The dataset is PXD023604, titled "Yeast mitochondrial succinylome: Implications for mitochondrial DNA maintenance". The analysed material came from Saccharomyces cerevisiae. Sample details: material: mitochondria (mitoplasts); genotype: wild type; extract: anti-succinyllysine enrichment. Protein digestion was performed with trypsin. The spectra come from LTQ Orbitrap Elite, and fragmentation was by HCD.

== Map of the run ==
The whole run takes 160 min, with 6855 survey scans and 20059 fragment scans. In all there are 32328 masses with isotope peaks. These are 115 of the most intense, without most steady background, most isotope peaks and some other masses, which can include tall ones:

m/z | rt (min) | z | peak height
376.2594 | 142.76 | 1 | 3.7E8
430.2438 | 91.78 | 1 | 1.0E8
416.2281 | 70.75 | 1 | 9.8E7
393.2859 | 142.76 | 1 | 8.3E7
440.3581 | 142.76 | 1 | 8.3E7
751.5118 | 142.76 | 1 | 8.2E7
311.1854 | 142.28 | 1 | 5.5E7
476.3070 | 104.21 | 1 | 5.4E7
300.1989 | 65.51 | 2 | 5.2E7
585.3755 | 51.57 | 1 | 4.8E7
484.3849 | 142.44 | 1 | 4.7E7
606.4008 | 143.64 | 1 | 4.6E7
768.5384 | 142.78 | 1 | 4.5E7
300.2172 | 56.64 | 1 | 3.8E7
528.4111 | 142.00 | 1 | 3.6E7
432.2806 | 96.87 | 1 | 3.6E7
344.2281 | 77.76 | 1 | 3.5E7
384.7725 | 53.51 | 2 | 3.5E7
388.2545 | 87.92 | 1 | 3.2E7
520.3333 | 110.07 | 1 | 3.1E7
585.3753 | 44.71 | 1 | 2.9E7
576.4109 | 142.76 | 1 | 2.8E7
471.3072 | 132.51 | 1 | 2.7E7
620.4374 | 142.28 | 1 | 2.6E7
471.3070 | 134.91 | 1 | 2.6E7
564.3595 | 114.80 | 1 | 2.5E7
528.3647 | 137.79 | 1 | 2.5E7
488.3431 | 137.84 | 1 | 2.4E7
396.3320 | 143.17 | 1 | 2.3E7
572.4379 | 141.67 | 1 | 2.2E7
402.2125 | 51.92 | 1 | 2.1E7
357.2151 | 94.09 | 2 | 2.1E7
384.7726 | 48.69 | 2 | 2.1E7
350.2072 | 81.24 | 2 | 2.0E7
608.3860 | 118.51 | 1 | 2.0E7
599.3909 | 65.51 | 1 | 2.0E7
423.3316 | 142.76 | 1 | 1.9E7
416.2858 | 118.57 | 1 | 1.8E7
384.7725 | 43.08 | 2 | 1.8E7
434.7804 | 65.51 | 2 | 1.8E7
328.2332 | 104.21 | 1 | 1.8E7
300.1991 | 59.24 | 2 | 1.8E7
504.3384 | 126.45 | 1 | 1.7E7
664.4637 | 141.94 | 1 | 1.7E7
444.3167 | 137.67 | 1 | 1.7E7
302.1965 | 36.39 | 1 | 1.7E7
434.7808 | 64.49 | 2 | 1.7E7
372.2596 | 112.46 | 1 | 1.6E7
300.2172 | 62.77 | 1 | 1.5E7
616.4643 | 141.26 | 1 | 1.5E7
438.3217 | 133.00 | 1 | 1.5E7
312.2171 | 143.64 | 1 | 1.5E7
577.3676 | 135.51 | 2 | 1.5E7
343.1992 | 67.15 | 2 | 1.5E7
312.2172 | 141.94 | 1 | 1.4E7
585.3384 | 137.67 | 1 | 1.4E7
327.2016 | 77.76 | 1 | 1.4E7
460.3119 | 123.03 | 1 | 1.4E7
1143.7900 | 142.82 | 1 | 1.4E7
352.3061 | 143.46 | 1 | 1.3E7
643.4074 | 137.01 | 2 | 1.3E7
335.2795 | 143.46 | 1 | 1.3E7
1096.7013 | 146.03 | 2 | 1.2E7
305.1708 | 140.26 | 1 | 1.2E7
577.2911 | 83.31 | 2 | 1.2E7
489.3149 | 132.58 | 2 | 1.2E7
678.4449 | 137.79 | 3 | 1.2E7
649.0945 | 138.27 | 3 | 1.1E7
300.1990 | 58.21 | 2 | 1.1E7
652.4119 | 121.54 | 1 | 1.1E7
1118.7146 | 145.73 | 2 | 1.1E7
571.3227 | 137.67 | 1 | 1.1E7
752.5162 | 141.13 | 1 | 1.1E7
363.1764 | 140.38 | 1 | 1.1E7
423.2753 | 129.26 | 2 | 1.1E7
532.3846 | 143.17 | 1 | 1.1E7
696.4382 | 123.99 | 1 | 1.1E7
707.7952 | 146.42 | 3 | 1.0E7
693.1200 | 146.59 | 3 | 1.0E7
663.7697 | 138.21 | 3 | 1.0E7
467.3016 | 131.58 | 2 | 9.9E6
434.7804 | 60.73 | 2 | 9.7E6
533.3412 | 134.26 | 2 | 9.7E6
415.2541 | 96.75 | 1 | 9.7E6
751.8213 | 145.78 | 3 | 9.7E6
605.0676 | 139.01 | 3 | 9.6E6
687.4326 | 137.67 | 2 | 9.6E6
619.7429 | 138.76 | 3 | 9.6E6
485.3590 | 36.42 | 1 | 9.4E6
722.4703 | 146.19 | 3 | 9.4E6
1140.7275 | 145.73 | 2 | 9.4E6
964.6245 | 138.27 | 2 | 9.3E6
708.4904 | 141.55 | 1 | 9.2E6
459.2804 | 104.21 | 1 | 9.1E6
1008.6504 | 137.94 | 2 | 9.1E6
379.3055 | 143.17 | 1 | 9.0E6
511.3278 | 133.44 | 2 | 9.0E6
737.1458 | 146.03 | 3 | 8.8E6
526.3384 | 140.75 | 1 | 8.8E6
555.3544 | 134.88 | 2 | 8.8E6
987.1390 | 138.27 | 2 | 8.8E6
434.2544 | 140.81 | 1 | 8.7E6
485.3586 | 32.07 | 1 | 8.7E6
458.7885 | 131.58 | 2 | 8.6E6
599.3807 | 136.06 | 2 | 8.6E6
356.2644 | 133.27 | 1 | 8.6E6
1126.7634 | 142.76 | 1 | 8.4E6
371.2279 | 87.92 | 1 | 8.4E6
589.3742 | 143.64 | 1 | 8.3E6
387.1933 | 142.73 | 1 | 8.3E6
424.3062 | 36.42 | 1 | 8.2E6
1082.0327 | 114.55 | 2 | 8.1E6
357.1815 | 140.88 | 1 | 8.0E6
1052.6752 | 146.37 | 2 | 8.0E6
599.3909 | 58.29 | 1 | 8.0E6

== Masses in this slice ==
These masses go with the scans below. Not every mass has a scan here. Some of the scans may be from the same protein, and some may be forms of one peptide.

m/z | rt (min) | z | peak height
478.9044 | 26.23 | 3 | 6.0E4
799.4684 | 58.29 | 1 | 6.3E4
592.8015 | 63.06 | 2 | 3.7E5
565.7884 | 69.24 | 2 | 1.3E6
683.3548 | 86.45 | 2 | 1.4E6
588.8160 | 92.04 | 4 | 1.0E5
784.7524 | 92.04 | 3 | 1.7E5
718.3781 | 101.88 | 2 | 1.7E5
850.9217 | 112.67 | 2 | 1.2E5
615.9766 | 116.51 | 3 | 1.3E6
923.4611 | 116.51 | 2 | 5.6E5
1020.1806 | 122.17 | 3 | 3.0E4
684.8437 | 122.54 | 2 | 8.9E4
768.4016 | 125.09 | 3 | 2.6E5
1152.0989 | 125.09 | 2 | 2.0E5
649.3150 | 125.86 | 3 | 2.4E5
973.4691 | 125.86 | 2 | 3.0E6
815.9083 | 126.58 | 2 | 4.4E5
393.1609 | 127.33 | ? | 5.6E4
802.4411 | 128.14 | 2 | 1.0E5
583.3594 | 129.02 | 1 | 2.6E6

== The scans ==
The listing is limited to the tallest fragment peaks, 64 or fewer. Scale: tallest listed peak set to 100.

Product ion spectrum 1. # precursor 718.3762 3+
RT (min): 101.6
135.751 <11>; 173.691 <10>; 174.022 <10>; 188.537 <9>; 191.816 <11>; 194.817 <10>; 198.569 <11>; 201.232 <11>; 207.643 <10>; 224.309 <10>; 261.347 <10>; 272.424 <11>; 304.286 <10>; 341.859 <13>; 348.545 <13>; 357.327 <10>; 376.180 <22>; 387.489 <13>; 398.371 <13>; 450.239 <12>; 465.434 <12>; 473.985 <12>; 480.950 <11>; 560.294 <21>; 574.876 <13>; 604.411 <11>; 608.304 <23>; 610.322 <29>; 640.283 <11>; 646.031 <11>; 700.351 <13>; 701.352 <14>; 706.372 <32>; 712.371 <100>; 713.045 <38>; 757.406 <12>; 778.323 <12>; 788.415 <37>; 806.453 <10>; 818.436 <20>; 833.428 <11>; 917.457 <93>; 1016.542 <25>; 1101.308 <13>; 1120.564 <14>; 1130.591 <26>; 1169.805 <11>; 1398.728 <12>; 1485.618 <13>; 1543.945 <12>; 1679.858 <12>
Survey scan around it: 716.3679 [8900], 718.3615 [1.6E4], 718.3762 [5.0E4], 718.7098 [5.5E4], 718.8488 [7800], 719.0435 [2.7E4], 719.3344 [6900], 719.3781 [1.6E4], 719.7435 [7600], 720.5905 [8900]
Peptide: QPVKDGPLSTNVEAK(+100.02)LNDK
Confidence in the match: 0.35
Other candidates: QPVKDGPLSTNVEAKLNDK(+100.02) (prob. 0.25)
Same sequence; the site is what is uncertain.
Annotation for the leading candidate:
  376.180 y3
  560.294 b11-18(2+)
  608.304 b6-17
  610.322 b12-17(2+)
  700.351 y5-17
  712.371 parent-18(3+)
  788.415 y6
  818.436 b8-17
  917.457 y7
  1016.542 y8
  1120.564 b11-17

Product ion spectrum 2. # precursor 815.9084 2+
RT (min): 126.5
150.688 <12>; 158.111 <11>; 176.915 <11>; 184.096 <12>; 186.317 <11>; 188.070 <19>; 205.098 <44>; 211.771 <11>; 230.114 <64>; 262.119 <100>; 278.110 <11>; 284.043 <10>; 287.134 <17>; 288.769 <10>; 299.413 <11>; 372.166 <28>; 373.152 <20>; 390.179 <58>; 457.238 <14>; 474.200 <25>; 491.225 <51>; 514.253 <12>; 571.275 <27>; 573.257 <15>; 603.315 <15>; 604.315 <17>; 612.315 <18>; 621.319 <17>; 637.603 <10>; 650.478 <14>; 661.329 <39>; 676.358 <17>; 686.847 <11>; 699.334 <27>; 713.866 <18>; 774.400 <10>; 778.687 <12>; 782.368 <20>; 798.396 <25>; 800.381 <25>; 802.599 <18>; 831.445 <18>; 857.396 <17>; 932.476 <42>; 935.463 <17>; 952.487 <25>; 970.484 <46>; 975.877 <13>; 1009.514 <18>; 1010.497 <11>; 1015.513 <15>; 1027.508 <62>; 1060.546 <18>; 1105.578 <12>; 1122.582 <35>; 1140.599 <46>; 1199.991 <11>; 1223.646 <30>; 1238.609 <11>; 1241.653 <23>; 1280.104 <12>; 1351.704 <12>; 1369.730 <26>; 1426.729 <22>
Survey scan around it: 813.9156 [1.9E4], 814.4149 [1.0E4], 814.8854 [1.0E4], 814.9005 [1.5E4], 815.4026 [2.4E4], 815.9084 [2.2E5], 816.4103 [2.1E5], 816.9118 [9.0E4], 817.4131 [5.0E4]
Peptide: LNDK(+100.02)QTGLGLTQGW
Confidence in the match: 0.90
Annotation:
  205.098 y1
  230.114 internal QT
  262.119 y2
  287.134 internal QTG
  372.166 y3-18
  373.152 y3-17
  390.179 y3
  474.200 y4-17
  491.225 y4
  514.253 b9(2+)
  571.275 b4
  573.257 internal DK(+100.02)QT
  604.315 y5
  612.315 b11-18(2+)
  621.319 b11(2+)
  661.329 y6
  676.358 b12-18(2+)
  699.334 b5
  713.866 b13(2+)
  774.400 y7
  782.368 b6-18
  800.381 b6
  831.445 y8
  857.396 b7
  932.476 y9
  952.487 b8-18
  970.484 b8
  1009.514 b9-18
  1010.497 b9-17
  1027.508 b9
  1060.546 y10
  1122.582 b10-18
  1140.599 b10
  1223.646 b11-18
  1241.653 b11
  1351.704 b12-18
  1426.729 b13

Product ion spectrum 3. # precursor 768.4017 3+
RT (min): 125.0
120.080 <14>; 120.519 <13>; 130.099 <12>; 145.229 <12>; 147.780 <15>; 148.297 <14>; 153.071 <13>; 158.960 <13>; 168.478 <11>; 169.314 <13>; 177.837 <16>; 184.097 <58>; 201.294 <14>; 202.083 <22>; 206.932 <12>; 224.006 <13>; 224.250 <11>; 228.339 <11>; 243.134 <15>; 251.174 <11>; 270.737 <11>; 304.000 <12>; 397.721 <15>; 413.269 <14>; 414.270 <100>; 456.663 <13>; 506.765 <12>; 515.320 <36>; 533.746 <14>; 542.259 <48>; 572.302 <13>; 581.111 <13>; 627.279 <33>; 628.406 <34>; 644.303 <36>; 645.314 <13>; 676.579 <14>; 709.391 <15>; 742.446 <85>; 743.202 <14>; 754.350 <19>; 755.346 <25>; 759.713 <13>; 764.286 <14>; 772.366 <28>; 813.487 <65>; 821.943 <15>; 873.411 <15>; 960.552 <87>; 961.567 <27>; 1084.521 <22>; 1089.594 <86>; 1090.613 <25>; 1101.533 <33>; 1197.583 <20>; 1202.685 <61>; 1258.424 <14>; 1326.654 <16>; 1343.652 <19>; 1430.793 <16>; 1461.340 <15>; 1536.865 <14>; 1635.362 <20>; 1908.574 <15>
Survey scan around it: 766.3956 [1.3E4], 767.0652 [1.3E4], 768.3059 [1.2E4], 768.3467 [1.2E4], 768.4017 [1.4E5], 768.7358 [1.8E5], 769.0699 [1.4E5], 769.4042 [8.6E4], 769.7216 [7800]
Peptide: SNTNNLQTK(+100.02)LEFANLTPGLK
Confidence in the match: 0.90
Annotation:
  120.080 Imm-F
  202.083 b2
  243.134 internal LE
  414.270 y4
  515.320 y5
  542.259 b9-18(2+)
  627.279 b6-17
  628.406 y6
  644.303 b6
  742.446 y7
  754.350 b7-18
  755.346 b7-17
  772.366 b7
  813.487 y8
  821.943 y14-17(2+)
  873.411 b8
  960.552 y9
  1089.594 y10
  1101.533 b9
  1197.583 b10-17
  1202.685 y11
  1343.652 b11
  1430.793 y12

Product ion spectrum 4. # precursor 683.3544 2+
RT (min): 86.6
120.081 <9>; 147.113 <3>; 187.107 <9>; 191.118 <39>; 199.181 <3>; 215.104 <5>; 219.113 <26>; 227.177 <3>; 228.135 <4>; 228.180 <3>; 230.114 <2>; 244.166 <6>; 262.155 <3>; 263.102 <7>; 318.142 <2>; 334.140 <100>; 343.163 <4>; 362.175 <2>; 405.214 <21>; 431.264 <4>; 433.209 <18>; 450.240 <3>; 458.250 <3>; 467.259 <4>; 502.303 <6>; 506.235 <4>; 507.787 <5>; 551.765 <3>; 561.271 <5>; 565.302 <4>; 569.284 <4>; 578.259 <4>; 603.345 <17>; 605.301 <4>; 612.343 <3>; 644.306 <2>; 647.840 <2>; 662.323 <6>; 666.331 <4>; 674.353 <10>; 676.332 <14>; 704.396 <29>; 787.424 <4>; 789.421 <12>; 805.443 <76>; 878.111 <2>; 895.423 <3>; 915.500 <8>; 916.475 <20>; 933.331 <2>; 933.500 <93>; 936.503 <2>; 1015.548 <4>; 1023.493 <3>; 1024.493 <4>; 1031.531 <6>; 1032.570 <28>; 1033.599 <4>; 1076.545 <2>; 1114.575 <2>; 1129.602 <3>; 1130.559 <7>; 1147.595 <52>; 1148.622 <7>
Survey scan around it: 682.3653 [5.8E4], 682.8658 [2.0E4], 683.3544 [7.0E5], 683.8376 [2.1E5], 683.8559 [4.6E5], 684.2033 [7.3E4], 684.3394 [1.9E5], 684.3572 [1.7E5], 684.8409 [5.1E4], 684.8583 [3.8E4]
Peptide: AFDVQTTTANGIK
Confidence in the match: 0.99
Annotation:
  120.081 Imm-F
  147.113 y1
  187.107 internal DV-28
  191.118 a2
  215.104 internal DV
  219.113 b2
  228.135 internal VQ
  230.114 internal QT
  263.102 internal FD
  334.140 b3
  343.163 internal DVQ
  362.175 internal FDV
  405.214 a4
  431.264 y4
  433.209 b4
  458.250 y9-18(2+)
  467.259 y9(2+)
  502.303 y5
  507.787 y10-18(2+)
  561.271 b5
  565.302 y11-18(2+)
  603.345 y6
  644.306 b6-18
  647.840 y12(2+)
  662.323 b6
  674.353 parent-18(2+)
  704.396 y7
  787.424 y8-18
  805.443 y8
  915.500 y9-18
  916.475 y9-17
  933.500 y9
  1015.548 y10-17
  1032.570 y10
  1129.602 y11-18
  1130.559 y11-17
  1147.595 y11

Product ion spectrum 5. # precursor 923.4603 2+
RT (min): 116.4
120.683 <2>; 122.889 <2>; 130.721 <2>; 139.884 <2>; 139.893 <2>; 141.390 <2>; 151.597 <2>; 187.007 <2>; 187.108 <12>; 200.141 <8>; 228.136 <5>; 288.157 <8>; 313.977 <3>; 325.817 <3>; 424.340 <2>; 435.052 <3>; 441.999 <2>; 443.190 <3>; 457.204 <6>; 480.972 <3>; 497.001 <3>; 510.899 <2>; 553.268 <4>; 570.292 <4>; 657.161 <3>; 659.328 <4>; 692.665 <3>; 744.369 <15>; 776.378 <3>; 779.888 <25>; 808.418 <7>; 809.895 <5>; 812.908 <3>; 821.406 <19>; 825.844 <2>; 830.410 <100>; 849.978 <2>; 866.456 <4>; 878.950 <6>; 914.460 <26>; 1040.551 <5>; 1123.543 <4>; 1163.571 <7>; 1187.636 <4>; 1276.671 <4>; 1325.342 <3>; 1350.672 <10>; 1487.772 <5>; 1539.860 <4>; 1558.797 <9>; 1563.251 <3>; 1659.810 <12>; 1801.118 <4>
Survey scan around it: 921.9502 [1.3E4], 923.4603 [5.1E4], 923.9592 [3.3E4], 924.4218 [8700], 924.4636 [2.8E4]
Peptide: NINDLLNKDFYHATPA
Confidence in the match: 0.99
Annotation:
  187.108 y2
  200.141 a2
  228.136 b2
  288.157 y3
  457.204 b4
  553.268 b5-17
  570.292 b5
  744.369 b12(2+)
  779.888 b13(2+)
  809.895 y14(2+)
  821.406 b14-18(2+)
  830.410 b14(2+)
  878.950 b15(2+)
  914.460 parent-18(2+)
  1040.551 b9
  1163.571 y10
  1350.672 b11
  1659.810 b14

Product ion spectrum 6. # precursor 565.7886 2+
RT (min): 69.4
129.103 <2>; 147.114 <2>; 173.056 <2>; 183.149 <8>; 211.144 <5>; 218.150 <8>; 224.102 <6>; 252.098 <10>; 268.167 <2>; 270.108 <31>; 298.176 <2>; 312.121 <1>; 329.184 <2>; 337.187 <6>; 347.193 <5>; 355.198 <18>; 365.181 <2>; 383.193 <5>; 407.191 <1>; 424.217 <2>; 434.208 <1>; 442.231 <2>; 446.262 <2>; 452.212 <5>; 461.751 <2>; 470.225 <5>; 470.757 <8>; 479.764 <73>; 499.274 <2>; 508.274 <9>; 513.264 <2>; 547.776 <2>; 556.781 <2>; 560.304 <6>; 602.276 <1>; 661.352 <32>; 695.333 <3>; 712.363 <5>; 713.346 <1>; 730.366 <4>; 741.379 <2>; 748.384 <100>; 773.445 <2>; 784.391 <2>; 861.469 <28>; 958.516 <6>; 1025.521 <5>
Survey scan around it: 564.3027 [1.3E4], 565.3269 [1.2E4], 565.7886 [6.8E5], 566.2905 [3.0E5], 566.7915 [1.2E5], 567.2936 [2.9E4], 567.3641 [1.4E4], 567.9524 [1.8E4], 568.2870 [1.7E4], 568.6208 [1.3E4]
Peptide: DGPLSTNVEAK
Confidence in the match: 0.99
Annotation:
  129.103 y1-18
  147.114 y1
  173.056 b2
  183.149 internal PL-28
  211.144 internal PL
  218.150 y2
  252.098 b3-18
  268.167 internal GPL
  270.108 b3
  298.176 internal PLS
  329.184 y3-18
  347.193 y3
  355.198 a4
  365.181 b4-18
  383.193 b4
  442.231 a5
  446.262 y4
  452.212 b5-18
  470.225 b5
  470.757 y9-18(2+)
  479.764 y9(2+)
  499.274 y10-18(2+)
  508.274 y10(2+)
  513.264 internal PLSTN
  556.781 parent-18(2+)
  560.304 y5
  661.352 y6
  748.384 y7
  784.391 b8
  861.469 y8
  958.516 y9

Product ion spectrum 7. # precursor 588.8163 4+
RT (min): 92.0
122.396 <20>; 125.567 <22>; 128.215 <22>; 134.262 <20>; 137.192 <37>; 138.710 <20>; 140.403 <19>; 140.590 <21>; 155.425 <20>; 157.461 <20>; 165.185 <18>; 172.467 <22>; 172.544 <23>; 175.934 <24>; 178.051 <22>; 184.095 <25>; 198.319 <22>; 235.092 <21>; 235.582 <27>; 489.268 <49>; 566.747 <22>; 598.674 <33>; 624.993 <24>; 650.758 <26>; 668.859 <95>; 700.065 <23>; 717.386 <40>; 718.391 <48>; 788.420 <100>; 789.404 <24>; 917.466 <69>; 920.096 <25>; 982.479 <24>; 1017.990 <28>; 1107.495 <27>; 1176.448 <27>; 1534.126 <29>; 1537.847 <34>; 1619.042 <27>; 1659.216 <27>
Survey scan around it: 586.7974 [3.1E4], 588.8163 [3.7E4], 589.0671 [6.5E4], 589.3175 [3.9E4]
Peptide: AKQPVKDGPLSTNVEAK(+100.02)LNDK
Confidence in the match: 0.85
Other candidates: AKQPVKDGPLSTNVEAKLNDK(+100.02) (prob. 0.05)
Same sequence; the site is what is uncertain.
Annotation for the leading candidate:
  489.268 y4
  668.859 b13(2+)
  717.386 y5
  718.391 b14(2+)
  788.420 y6
  917.466 y7

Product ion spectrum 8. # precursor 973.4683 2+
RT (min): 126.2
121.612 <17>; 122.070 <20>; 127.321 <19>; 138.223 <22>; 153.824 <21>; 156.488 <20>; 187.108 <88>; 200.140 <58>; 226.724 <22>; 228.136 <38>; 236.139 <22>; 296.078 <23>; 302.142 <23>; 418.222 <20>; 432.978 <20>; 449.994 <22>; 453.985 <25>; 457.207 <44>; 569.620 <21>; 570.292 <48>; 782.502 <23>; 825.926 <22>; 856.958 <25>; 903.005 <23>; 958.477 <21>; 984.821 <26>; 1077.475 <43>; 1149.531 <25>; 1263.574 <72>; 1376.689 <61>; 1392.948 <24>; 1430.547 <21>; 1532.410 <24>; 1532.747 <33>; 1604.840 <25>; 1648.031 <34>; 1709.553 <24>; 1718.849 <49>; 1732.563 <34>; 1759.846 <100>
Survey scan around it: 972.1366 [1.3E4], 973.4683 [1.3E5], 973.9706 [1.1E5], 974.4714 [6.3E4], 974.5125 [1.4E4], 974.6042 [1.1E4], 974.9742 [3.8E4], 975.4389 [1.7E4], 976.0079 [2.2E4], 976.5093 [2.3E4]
Peptide: NINDLLNK(+100.02)DFYHATPA
Confidence in the match: 0.40
Annotation:
  187.108 y2
  200.140 a2
  228.136 b2
  457.207 b4
  570.292 b5
  1149.531 y9
  1263.574 y10
  1759.846 b14

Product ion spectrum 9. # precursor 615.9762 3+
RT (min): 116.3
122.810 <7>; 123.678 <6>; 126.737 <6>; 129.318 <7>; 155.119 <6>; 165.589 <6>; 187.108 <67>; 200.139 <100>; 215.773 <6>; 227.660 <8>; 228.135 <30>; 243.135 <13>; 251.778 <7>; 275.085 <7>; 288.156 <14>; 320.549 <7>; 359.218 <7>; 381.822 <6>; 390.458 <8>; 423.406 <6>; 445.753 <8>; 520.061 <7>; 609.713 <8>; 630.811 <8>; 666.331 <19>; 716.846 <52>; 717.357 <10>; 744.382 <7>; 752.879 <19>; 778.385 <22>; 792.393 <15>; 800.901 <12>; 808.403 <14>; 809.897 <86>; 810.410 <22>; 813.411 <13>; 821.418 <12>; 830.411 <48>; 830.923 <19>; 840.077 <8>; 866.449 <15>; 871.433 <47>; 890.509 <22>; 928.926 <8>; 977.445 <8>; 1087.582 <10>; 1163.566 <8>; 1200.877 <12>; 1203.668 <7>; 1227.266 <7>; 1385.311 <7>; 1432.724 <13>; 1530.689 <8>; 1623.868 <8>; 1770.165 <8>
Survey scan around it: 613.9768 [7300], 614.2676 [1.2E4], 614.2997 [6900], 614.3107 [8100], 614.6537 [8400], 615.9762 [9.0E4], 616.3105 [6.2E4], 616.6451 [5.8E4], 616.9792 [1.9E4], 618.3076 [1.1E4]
Same neutral mass as scan 5, at another charge and at about the same time. Shared peaks include scan 5's b2, b12(2+), b14(2+), y2, y3, y10 and y14(2+).
Peptide: NINDLLNKDFYHATPA
Confidence in the match: 0.90
Annotation:
  187.108 y2
  200.139 a2
  228.135 b2
  288.156 y3
  744.382 b12(2+)
  752.879 y13(2+)
  800.901 y14-18(2+)
  809.897 y14(2+)
  821.418 b14-18(2+)
  830.411 b14(2+)
  866.449 y15(2+)
  1163.566 y10

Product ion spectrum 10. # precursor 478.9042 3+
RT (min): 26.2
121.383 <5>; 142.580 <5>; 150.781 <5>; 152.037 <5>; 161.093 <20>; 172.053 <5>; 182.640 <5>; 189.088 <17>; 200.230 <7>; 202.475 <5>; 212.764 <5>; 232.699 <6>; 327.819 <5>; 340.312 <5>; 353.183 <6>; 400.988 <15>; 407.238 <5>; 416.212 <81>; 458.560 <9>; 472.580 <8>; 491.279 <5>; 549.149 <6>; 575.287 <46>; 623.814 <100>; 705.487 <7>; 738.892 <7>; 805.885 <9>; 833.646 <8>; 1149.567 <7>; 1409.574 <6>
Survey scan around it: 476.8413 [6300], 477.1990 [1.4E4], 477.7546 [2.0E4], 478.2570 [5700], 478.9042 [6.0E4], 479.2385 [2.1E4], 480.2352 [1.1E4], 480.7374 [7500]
Peptide: TSPPTSHEHSNIK
Confidence in the match: 0.60
Annotation:
  161.093 a2
  189.088 b2
  416.212 y11(3+)
  575.287 y10(2+)
  623.814 y11(2+)
  1149.567 y10

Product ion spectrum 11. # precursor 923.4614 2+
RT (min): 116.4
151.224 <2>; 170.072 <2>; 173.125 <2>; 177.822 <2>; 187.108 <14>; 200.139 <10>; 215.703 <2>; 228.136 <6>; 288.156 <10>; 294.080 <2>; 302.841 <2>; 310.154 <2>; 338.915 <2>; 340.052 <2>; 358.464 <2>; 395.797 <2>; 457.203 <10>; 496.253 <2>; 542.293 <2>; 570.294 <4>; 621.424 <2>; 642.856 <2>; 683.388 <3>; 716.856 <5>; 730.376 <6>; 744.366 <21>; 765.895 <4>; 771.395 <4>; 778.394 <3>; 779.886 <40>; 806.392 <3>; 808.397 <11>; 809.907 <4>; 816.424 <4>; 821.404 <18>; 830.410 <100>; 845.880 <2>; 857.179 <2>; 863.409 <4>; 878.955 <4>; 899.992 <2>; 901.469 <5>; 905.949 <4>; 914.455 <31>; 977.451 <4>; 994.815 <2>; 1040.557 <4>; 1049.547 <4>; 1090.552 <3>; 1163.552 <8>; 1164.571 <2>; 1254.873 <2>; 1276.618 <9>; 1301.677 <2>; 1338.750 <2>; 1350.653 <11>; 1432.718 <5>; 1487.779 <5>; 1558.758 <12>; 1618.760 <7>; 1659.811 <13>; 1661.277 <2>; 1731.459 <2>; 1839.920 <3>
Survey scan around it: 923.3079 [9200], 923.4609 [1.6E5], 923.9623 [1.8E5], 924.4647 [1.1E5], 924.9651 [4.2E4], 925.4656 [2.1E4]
The same neutral mass as scan 9, at another charge and at about the same time. Shared peaks include that scan's b2, b12(2+), b14(2+), y2, y3, y10 and y14(2+).
Peptide: NINDLLNKDFYHATPA
Confidence in the match: 0.99
Annotation:
  187.108 y2
  200.139 a2
  228.136 b2
  288.156 y3
  310.154 internal HAT
  457.203 b4
  496.253 y5
  542.293 a5
  570.294 b5
  744.366 b12(2+)
  779.886 b13(2+)
  806.392 y7
  809.907 y14(2+)
  821.404 b14-18(2+)
  830.410 b14(2+)
  914.455 parent-18(2+)
  1040.557 b9
  1163.552 y10
  1276.618 y11
  1350.653 b11
  1558.758 b13
  1618.760 y14
  1659.811 b14

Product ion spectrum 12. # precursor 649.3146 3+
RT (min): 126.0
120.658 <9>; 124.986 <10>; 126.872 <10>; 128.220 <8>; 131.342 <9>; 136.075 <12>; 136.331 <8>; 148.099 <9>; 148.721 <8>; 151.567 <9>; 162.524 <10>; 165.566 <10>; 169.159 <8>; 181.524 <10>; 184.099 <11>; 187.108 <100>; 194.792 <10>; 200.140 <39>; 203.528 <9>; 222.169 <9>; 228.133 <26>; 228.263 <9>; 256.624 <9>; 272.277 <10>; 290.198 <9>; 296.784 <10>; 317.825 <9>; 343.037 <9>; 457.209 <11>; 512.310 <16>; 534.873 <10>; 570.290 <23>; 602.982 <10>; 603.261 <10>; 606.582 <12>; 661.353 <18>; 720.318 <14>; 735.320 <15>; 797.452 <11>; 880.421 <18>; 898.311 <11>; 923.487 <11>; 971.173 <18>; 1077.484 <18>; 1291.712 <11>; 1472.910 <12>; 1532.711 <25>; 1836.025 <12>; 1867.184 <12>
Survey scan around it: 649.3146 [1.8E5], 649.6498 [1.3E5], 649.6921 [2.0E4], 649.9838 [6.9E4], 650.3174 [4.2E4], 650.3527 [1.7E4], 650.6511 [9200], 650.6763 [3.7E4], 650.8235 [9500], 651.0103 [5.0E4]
Peptide: NINDLLNK(+100.02)DFYHATPA
Confidence in the match: 0.40
Annotation:
  136.075 Imm-Y
  187.108 y2
  200.140 a2
  228.133 b2
  457.209 b4
  570.290 b5
  880.421 b14(2+)

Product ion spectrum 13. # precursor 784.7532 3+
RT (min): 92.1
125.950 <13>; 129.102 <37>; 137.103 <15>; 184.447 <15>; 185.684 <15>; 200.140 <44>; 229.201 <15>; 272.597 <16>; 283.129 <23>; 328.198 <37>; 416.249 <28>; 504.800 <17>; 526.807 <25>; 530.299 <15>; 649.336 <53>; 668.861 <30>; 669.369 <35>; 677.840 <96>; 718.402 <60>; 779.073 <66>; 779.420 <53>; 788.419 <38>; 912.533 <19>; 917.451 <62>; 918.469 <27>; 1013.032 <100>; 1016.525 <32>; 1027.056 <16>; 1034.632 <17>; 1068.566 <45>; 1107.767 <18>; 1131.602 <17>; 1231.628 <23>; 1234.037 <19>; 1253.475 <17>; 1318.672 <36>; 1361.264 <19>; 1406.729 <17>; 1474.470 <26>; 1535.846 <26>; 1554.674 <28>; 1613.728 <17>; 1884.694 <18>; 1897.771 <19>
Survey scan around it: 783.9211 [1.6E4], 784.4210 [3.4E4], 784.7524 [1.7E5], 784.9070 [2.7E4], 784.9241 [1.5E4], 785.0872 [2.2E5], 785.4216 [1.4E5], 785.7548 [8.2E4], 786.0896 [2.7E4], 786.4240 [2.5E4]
The same neutral mass as scan 7, in a different charge state and at about the same time. Shared peaks include scan 7's b13(2+), b14(2+), y6 and y7.
Peptide: AKQPVKDGPLSTNVEAK(+100.02)LNDK
Confidence in the match: 0.90
Annotation:
  129.102 y1-18
  200.140 b2
  328.198 b3
  668.861 b13(2+)
  669.369 b13(2+) iso1
  718.402 b14(2+)
  779.073 parent-17(3+)
  788.419 y6
  917.451 y7
  1013.032 y18(2+)
  1016.525 y8
  1231.628 y10
  1318.672 y11

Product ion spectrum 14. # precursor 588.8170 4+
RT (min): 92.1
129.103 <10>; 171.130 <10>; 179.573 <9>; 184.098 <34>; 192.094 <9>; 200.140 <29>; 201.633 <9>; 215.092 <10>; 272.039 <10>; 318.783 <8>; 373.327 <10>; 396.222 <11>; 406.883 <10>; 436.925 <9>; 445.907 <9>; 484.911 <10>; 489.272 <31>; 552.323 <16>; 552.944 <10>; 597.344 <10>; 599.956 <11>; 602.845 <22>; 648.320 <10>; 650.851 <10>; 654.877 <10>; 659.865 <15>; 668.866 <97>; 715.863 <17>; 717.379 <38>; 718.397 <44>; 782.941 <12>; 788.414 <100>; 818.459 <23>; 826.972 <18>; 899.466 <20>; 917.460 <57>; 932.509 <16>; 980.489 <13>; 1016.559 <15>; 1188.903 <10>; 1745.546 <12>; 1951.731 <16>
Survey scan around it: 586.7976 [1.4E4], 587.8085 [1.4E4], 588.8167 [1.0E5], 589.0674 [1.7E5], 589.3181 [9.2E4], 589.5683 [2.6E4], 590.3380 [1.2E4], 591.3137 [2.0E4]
The same neutral mass as scan 13, in a different charge state and at about the same time. The peaks in common include scan 13's b2, b13(2+), b14(2+), y6 and y7.
Peptide: AKQPVKDGPLSTNVEAK(+100.02)LNDK
Confidence in the match: 0.90
Annotation:
  129.103 y1-18
  200.140 b2
  489.272 y4
  552.323 b11-18(2+)
  602.845 b12-18(2+)
  659.865 b13-18(2+)
  668.866 b13(2+)
  717.379 y5
  718.397 b14(2+)
  788.414 y6
  917.460 y7
  932.509 b17(2+)

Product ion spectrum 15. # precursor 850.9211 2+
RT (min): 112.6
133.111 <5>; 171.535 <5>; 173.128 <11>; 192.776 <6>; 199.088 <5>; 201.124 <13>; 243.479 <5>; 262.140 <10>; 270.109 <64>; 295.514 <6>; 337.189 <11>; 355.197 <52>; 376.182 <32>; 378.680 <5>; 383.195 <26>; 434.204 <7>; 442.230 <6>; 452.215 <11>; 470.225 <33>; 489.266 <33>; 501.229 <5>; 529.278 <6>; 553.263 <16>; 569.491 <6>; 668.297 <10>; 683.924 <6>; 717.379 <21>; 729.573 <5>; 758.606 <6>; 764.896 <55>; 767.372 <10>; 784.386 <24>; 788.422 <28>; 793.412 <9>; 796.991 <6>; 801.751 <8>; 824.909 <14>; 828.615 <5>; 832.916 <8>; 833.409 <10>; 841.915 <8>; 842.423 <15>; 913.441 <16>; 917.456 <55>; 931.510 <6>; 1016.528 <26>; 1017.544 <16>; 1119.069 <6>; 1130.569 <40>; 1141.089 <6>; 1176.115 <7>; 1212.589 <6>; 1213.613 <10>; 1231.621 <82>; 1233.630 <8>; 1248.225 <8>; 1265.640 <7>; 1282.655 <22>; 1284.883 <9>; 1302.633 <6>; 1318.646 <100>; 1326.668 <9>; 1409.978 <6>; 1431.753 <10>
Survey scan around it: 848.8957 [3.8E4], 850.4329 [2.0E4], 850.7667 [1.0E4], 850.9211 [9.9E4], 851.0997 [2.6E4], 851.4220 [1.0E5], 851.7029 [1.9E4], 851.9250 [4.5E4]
Compared with scan 7, the neutral mass is about 651.41 Da lighter. Recurring here: that scan's y4, y5, y6 and y7.
Peptide: DGPLSTNVEAK(+100.02)LNDK
Confidence in the match: 0.99
Annotation:
  173.128 internal LS-28
  201.124 internal LS
  262.140 y2
  270.109 b3
  355.197 a4
  376.182 y3
  383.195 b4
  442.230 a5
  452.215 b5-18
  470.225 b5
  489.266 y4
  553.263 b6-18
  668.297 b7-17
  717.379 y5
  764.896 y13(2+)
  784.386 b8
  788.422 y6
  793.412 y14(2+)
  841.915 parent-18(2+)
  842.423 parent-18(2+) iso1
  913.441 b9
  917.456 y7
  1016.528 y8
  1130.569 y9
  1212.589 b11
  1213.613 y10-18
  1231.621 y10
  1318.646 y11
  1431.753 y12

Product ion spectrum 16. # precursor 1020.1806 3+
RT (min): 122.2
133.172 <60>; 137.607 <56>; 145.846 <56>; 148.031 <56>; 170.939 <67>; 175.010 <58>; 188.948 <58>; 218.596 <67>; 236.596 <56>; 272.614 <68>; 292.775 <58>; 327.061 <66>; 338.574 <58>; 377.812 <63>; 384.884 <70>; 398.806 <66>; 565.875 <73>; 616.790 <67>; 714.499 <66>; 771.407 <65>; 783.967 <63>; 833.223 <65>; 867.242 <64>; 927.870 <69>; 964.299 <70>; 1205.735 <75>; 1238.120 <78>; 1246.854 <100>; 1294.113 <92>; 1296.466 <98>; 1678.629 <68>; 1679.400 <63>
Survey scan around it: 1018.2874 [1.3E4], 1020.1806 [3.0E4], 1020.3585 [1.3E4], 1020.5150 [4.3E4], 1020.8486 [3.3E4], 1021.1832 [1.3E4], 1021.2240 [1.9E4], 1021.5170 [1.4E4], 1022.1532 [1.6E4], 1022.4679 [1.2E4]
Peptide: unidentified

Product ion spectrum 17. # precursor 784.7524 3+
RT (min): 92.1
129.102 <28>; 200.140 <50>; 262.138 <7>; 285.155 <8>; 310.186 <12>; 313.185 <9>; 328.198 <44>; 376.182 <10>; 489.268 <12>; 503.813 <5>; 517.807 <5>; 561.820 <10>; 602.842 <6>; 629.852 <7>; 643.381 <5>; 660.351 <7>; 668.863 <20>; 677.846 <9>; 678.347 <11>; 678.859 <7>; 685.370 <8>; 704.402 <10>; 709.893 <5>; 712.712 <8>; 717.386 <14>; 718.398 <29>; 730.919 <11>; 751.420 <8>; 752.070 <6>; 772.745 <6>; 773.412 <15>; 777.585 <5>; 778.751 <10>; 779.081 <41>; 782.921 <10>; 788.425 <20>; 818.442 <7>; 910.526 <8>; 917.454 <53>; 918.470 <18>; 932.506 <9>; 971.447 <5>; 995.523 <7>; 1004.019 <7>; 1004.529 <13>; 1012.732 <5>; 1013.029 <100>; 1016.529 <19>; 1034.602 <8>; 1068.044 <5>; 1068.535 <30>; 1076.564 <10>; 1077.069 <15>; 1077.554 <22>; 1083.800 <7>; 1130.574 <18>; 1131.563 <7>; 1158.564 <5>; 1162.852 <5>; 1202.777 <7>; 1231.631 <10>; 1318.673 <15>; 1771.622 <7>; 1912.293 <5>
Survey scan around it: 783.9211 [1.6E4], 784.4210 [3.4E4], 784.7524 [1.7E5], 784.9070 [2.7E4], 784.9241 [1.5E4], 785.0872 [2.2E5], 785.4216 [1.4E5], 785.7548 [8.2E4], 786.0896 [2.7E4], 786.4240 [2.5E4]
Same neutral mass as scan 7, in a different charge state and at about the same time. Recurring here: scan 7's b13(2+), b14(2+), y4, y5, y6 and y7.
Peptide: AKQPVKDGPLSTNVEAK(+100.02)LNDK
Confidence in the match: 0.99
Annotation:
  129.102 y1-18
  200.140 b2
  262.138 y2
  310.186 b3-18
  328.198 b3
  376.182 y3
  489.268 y4
  517.807 b10(2+)
  602.842 b12-18(2+)
  660.351 b13-17(2+)
  668.863 b13(2+)
  709.893 b14-17(2+)
  717.386 y5
  718.398 b14(2+)
  778.751 parent-18(3+)
  779.081 parent-17(3+)
  782.921 b15(2+)
  788.425 y6
  818.442 b16(2+)
  917.454 y7
  932.506 b17(2+)
  1004.019 y18-18(2+)
  1004.529 y18-17(2+)
  1013.029 y18(2+)
  1016.529 y8
  1034.602 b10
  1068.044 y19-18(2+)
  1068.535 y19-17(2+)
  1077.069 y19(2+)
  1130.574 y9
  1231.631 y10
  1318.673 y11

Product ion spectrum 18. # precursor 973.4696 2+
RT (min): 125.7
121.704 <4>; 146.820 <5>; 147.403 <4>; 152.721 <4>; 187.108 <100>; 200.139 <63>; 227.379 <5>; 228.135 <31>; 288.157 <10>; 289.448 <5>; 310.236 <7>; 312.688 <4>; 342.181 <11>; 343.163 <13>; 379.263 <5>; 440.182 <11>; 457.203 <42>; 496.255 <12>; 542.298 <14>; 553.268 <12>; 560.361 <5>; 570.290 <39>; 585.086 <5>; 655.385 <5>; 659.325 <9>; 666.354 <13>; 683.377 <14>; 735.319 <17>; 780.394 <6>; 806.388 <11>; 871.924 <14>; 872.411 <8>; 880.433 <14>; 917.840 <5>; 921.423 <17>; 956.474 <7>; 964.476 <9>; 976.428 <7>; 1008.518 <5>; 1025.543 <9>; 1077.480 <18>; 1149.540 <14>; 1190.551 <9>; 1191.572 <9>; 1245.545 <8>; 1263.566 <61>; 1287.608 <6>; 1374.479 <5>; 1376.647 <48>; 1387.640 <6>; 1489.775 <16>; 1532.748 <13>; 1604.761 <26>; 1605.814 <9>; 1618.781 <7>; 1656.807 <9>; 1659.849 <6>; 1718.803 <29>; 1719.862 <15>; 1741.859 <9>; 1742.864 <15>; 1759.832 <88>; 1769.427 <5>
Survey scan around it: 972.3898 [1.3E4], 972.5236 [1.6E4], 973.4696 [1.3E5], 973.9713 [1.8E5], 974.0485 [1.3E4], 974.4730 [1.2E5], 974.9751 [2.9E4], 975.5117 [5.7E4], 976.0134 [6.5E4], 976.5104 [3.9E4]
Against scan 11, the neutral mass is about 100.02 Da heavier. Shared peaks include scan 11's b2, b4, b5, y2, y3, y5 and y7. Shifted by that mass, divided by the ion's charge: scan 11's b14 to 1759.832, b14(2+) to 880.433, y10 to 1263.566, y11 to 1376.647, y14 to 1718.803.
Peptide: NINDLLNK(+100.02)DFYHATPA
Confidence in the match: 0.90
Annotation:
  187.108 y2
  200.139 a2
  228.135 b2
  288.157 y3
  342.181 b3
  343.163 internal NK(+100.02)
  440.182 b4-17
  457.203 b4
  496.255 y5
  542.298 a5
  553.268 b5-17
  570.290 b5
  655.385 a6
  659.325 y6
  666.354 b6-17
  683.377 b6
  780.394 b7-17
  806.388 y7
  880.433 b14(2+)
  921.423 y8
  964.476 parent-18(2+)
  1008.518 b8-17
  1025.543 b8
  1149.540 y9
  1245.545 y10-18
  1263.566 y10
  1287.608 b10
  1376.647 y11
  1604.761 y13
  1718.803 y14
  1759.832 b14

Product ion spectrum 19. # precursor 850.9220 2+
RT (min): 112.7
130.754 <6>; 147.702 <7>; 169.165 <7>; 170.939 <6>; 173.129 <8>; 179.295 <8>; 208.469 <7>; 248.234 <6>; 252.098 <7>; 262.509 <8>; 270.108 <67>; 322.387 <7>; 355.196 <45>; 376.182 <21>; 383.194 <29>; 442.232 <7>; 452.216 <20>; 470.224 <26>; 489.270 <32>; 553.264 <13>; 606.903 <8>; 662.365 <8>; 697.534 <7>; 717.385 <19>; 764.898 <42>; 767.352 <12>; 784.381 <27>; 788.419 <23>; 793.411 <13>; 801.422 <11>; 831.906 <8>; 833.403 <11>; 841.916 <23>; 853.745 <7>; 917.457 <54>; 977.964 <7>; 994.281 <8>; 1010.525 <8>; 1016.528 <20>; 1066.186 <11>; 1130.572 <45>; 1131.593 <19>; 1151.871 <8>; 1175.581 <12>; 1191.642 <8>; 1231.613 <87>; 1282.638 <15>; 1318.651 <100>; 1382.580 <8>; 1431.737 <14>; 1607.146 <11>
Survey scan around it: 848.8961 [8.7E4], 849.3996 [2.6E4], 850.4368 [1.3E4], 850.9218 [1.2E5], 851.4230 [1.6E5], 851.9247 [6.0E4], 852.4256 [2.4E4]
Same precursor as scan 15 and at about the same time. The peaks in common include scan 15's y7, y8, y9, y10, y11, y12, y13(2+) and y14(2+).
Peptide: DGPLSTNVEAK(+100.02)LNDK
Confidence in the match: 0.99
Annotation:
  252.098 b3-18
  270.108 b3
  355.196 a4
  376.182 y3
  383.194 b4
  442.232 a5
  452.216 b5-18
  470.224 b5
  489.270 y4
  553.264 b6-18
  717.385 y5
  764.898 y13(2+)
  767.352 b8-17
  784.381 b8
  788.419 y6
  793.411 y14(2+)
  841.916 parent-18(2+)
  917.457 y7
  1016.528 y8
  1130.572 y9
  1231.613 y10
  1318.651 y11
  1431.737 y12

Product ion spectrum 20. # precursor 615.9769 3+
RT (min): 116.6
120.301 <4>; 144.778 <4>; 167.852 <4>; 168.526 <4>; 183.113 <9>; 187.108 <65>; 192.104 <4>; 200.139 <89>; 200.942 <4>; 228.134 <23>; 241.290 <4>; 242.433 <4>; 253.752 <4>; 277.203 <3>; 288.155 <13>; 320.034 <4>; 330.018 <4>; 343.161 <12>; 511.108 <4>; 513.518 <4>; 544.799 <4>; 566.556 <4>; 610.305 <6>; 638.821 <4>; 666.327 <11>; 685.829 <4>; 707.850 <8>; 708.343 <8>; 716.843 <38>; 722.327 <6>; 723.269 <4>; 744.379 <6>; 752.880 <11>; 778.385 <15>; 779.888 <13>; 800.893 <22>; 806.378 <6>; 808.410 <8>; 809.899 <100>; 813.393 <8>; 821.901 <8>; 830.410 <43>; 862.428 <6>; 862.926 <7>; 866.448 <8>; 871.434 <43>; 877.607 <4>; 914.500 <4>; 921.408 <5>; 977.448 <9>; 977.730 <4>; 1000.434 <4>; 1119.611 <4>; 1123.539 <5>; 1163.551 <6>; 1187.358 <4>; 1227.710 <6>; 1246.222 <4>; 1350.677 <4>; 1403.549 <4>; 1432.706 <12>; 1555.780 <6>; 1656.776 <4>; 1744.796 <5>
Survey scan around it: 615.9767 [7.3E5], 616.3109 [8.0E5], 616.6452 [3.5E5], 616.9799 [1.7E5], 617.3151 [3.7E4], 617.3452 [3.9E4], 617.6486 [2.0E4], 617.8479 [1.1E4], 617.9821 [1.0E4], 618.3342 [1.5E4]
Same neutral mass as scan 11, at another charge and at about the same time. Recurring here: that scan's b12(2+), b13(2+), b14(2+), y2, y3, y7, y10 and y14(2+).
Peptide: NINDLLNKDFYHATPA
Confidence in the match: 0.99
Annotation:
  187.108 y2
  200.139 a2
  228.134 b2
  288.155 y3
  343.161 internal IND
  610.305 parent-17(3+)
  638.821 y11(2+)
  744.379 b12(2+)
  752.880 y13(2+)
  779.888 b13(2+)
  800.893 y14-18(2+)
  806.378 y7
  809.899 y14(2+)
  821.901 b14-17(2+)
  830.410 b14(2+)
  866.448 y15(2+)
  921.408 y8
  1163.551 y10
  1350.677 b11

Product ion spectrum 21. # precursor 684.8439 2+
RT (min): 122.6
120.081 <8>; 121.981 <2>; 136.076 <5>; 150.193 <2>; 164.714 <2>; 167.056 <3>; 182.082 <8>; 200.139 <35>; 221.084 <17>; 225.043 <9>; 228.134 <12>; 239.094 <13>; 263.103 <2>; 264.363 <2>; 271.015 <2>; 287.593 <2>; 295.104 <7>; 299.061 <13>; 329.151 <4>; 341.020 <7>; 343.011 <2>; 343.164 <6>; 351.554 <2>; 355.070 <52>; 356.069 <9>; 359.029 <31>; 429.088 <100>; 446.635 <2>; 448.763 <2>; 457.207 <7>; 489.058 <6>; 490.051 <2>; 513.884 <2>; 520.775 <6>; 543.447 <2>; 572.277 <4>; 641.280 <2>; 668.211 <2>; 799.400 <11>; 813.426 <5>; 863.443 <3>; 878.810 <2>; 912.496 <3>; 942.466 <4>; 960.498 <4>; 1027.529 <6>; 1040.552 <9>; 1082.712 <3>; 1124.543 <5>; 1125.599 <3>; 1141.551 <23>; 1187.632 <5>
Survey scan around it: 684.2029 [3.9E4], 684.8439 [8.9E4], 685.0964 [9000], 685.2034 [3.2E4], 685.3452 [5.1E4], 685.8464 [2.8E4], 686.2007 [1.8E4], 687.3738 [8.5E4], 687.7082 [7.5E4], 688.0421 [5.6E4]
Compared with scan 5, the neutral mass is about 477.23 Da lighter. Shared peaks include scan 5's b2, b4 and b9.
Peptide: NINDLLNKDFY
Confidence in the match: 0.99
Annotation:
  120.081 Imm-F
  136.076 Imm-Y
  182.082 y1
  200.139 a2
  228.134 b2
  329.151 y2
  343.164 internal IND
  457.207 b4
  520.775 b9(2+)
  572.277 y4
  799.400 y6
  912.496 y7
  1027.529 y8
  1040.552 b9
  1124.543 y9-17
  1141.551 y9

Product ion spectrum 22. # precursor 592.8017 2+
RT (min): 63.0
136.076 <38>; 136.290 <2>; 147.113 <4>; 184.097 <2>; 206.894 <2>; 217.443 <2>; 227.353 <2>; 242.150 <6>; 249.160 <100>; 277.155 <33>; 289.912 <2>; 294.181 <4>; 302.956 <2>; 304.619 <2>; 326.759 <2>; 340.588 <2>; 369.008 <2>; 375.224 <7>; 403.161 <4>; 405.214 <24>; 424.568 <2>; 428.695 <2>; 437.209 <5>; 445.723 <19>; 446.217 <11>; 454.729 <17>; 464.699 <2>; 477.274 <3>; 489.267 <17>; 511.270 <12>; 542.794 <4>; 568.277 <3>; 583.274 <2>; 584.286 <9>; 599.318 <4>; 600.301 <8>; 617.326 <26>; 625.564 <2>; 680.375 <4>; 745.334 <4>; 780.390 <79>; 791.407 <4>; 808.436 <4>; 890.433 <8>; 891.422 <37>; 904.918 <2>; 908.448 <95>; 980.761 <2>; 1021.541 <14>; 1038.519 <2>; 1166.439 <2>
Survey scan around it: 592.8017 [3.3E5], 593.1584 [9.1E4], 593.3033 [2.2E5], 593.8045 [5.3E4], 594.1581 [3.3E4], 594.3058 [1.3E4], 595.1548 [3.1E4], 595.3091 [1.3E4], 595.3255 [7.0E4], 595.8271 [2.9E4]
Peptide: LYQNKEDFK
Confidence in the match: 0.25
Annotation:
  136.076 Imm-Y
  147.113 y1
  249.160 a2
  277.155 b2
  294.181 y2
  405.214 b3
  437.209 b7-18(2+)
  445.723 y7-18(2+)
  446.217 b7(2+)
  454.729 y7(2+)
  584.286 parent-17(2+)
  780.390 y6
  890.433 y7-18
  891.422 b7
  908.448 y7

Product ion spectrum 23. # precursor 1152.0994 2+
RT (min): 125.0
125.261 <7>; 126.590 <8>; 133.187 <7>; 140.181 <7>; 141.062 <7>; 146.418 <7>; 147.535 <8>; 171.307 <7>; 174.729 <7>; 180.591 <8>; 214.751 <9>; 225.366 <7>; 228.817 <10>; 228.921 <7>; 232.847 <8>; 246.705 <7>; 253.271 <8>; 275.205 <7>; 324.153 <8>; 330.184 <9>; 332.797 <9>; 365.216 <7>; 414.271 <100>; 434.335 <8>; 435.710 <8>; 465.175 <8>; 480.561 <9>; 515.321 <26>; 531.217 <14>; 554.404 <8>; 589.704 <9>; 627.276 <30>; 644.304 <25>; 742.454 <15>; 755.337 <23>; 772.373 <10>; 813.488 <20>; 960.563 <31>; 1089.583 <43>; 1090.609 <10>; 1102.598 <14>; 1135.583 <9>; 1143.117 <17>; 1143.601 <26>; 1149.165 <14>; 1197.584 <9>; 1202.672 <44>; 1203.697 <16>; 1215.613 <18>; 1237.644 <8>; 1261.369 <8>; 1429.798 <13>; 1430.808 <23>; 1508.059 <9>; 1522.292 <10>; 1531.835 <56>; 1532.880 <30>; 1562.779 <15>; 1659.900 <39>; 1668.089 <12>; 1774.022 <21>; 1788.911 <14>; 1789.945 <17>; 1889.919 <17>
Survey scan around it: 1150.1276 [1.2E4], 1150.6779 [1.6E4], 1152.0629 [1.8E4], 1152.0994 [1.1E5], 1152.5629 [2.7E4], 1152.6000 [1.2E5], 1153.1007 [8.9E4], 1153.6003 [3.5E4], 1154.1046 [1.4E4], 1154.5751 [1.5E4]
Same neutral mass as scan 3, in a different charge state and at about the same time. The peaks in common include that scan's y4, y5, y7, y8, y9, y10, y11 and y12.
Peptide: SNTNNLQTK(+100.02)LEFANLTPGLK
Confidence in the match: 0.90
Annotation:
  414.271 y4
  515.321 y5
  531.217 b5
  627.276 b6-17
  644.304 b6
  742.454 y7
  755.337 b7-17
  772.373 b7
  813.488 y8
  960.563 y9
  1089.583 y10
  1143.601 parent-17(2+)
  1197.584 b10-17
  1202.672 y11
  1430.808 y12
  1531.835 y13
  1659.900 y14
  1788.911 b15
  1889.919 b16

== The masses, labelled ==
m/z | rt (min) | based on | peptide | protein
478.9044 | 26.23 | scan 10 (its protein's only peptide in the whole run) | TSPPTSHEHSNIK (uncertain) | HBT1, if the peptide is right (rests on one peptide)
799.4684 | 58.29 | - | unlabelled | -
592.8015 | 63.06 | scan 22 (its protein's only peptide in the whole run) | LYQNKEDFK (only a guess) | AHC1, if the peptide is right (rests on one peptide)
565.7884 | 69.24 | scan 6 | DGPLSTNVEAK | POR1
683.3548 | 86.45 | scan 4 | AFDVQTTTANGIK | POR1
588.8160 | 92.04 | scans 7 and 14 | AKQPVKDGPLSTNVEAK(+100.02)LNDK | POR1
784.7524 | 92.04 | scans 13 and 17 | AKQPVKDGPLSTNVEAK(+100.02)LNDK | POR1
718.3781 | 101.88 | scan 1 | QPVKDGPLSTNVEAK(+100.02)LNDK (only a guess) | POR1, if the peptide is right
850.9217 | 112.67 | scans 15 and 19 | DGPLSTNVEAK(+100.02)LNDK | POR1
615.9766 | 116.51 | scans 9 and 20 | NINDLLNKDFYHATPA | POR1
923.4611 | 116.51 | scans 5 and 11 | NINDLLNKDFYHATPA | POR1
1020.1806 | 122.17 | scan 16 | unlabelled | -
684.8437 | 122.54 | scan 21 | NINDLLNKDFY | POR1
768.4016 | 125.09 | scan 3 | SNTNNLQTK(+100.02)LEFANLTPGLK | POR1
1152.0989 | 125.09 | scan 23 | SNTNNLQTK(+100.02)LEFANLTPGLK | POR1
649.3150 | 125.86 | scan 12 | NINDLLNK(+100.02)DFYHATPA (only a guess) | POR1, if the peptide is right
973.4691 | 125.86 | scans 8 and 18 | NINDLLNK(+100.02)DFYHATPA | POR1
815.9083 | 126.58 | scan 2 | LNDK(+100.02)QTGLGLTQGW | POR1
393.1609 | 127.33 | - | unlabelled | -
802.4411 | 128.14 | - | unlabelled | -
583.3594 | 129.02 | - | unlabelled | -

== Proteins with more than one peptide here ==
- Scans 2, 3, 4, 5, 6, 7, 9, 11, 13, 14, 15, 17, 18, 19, 20, 21 and 23: 8 peptides of Non-selective voltage-gated ion channel 1 (POR1, P04840). These scans cover residues 12-40 and 45-95 of its 283 residues. Scans 1, 8 and 12 may belong here too.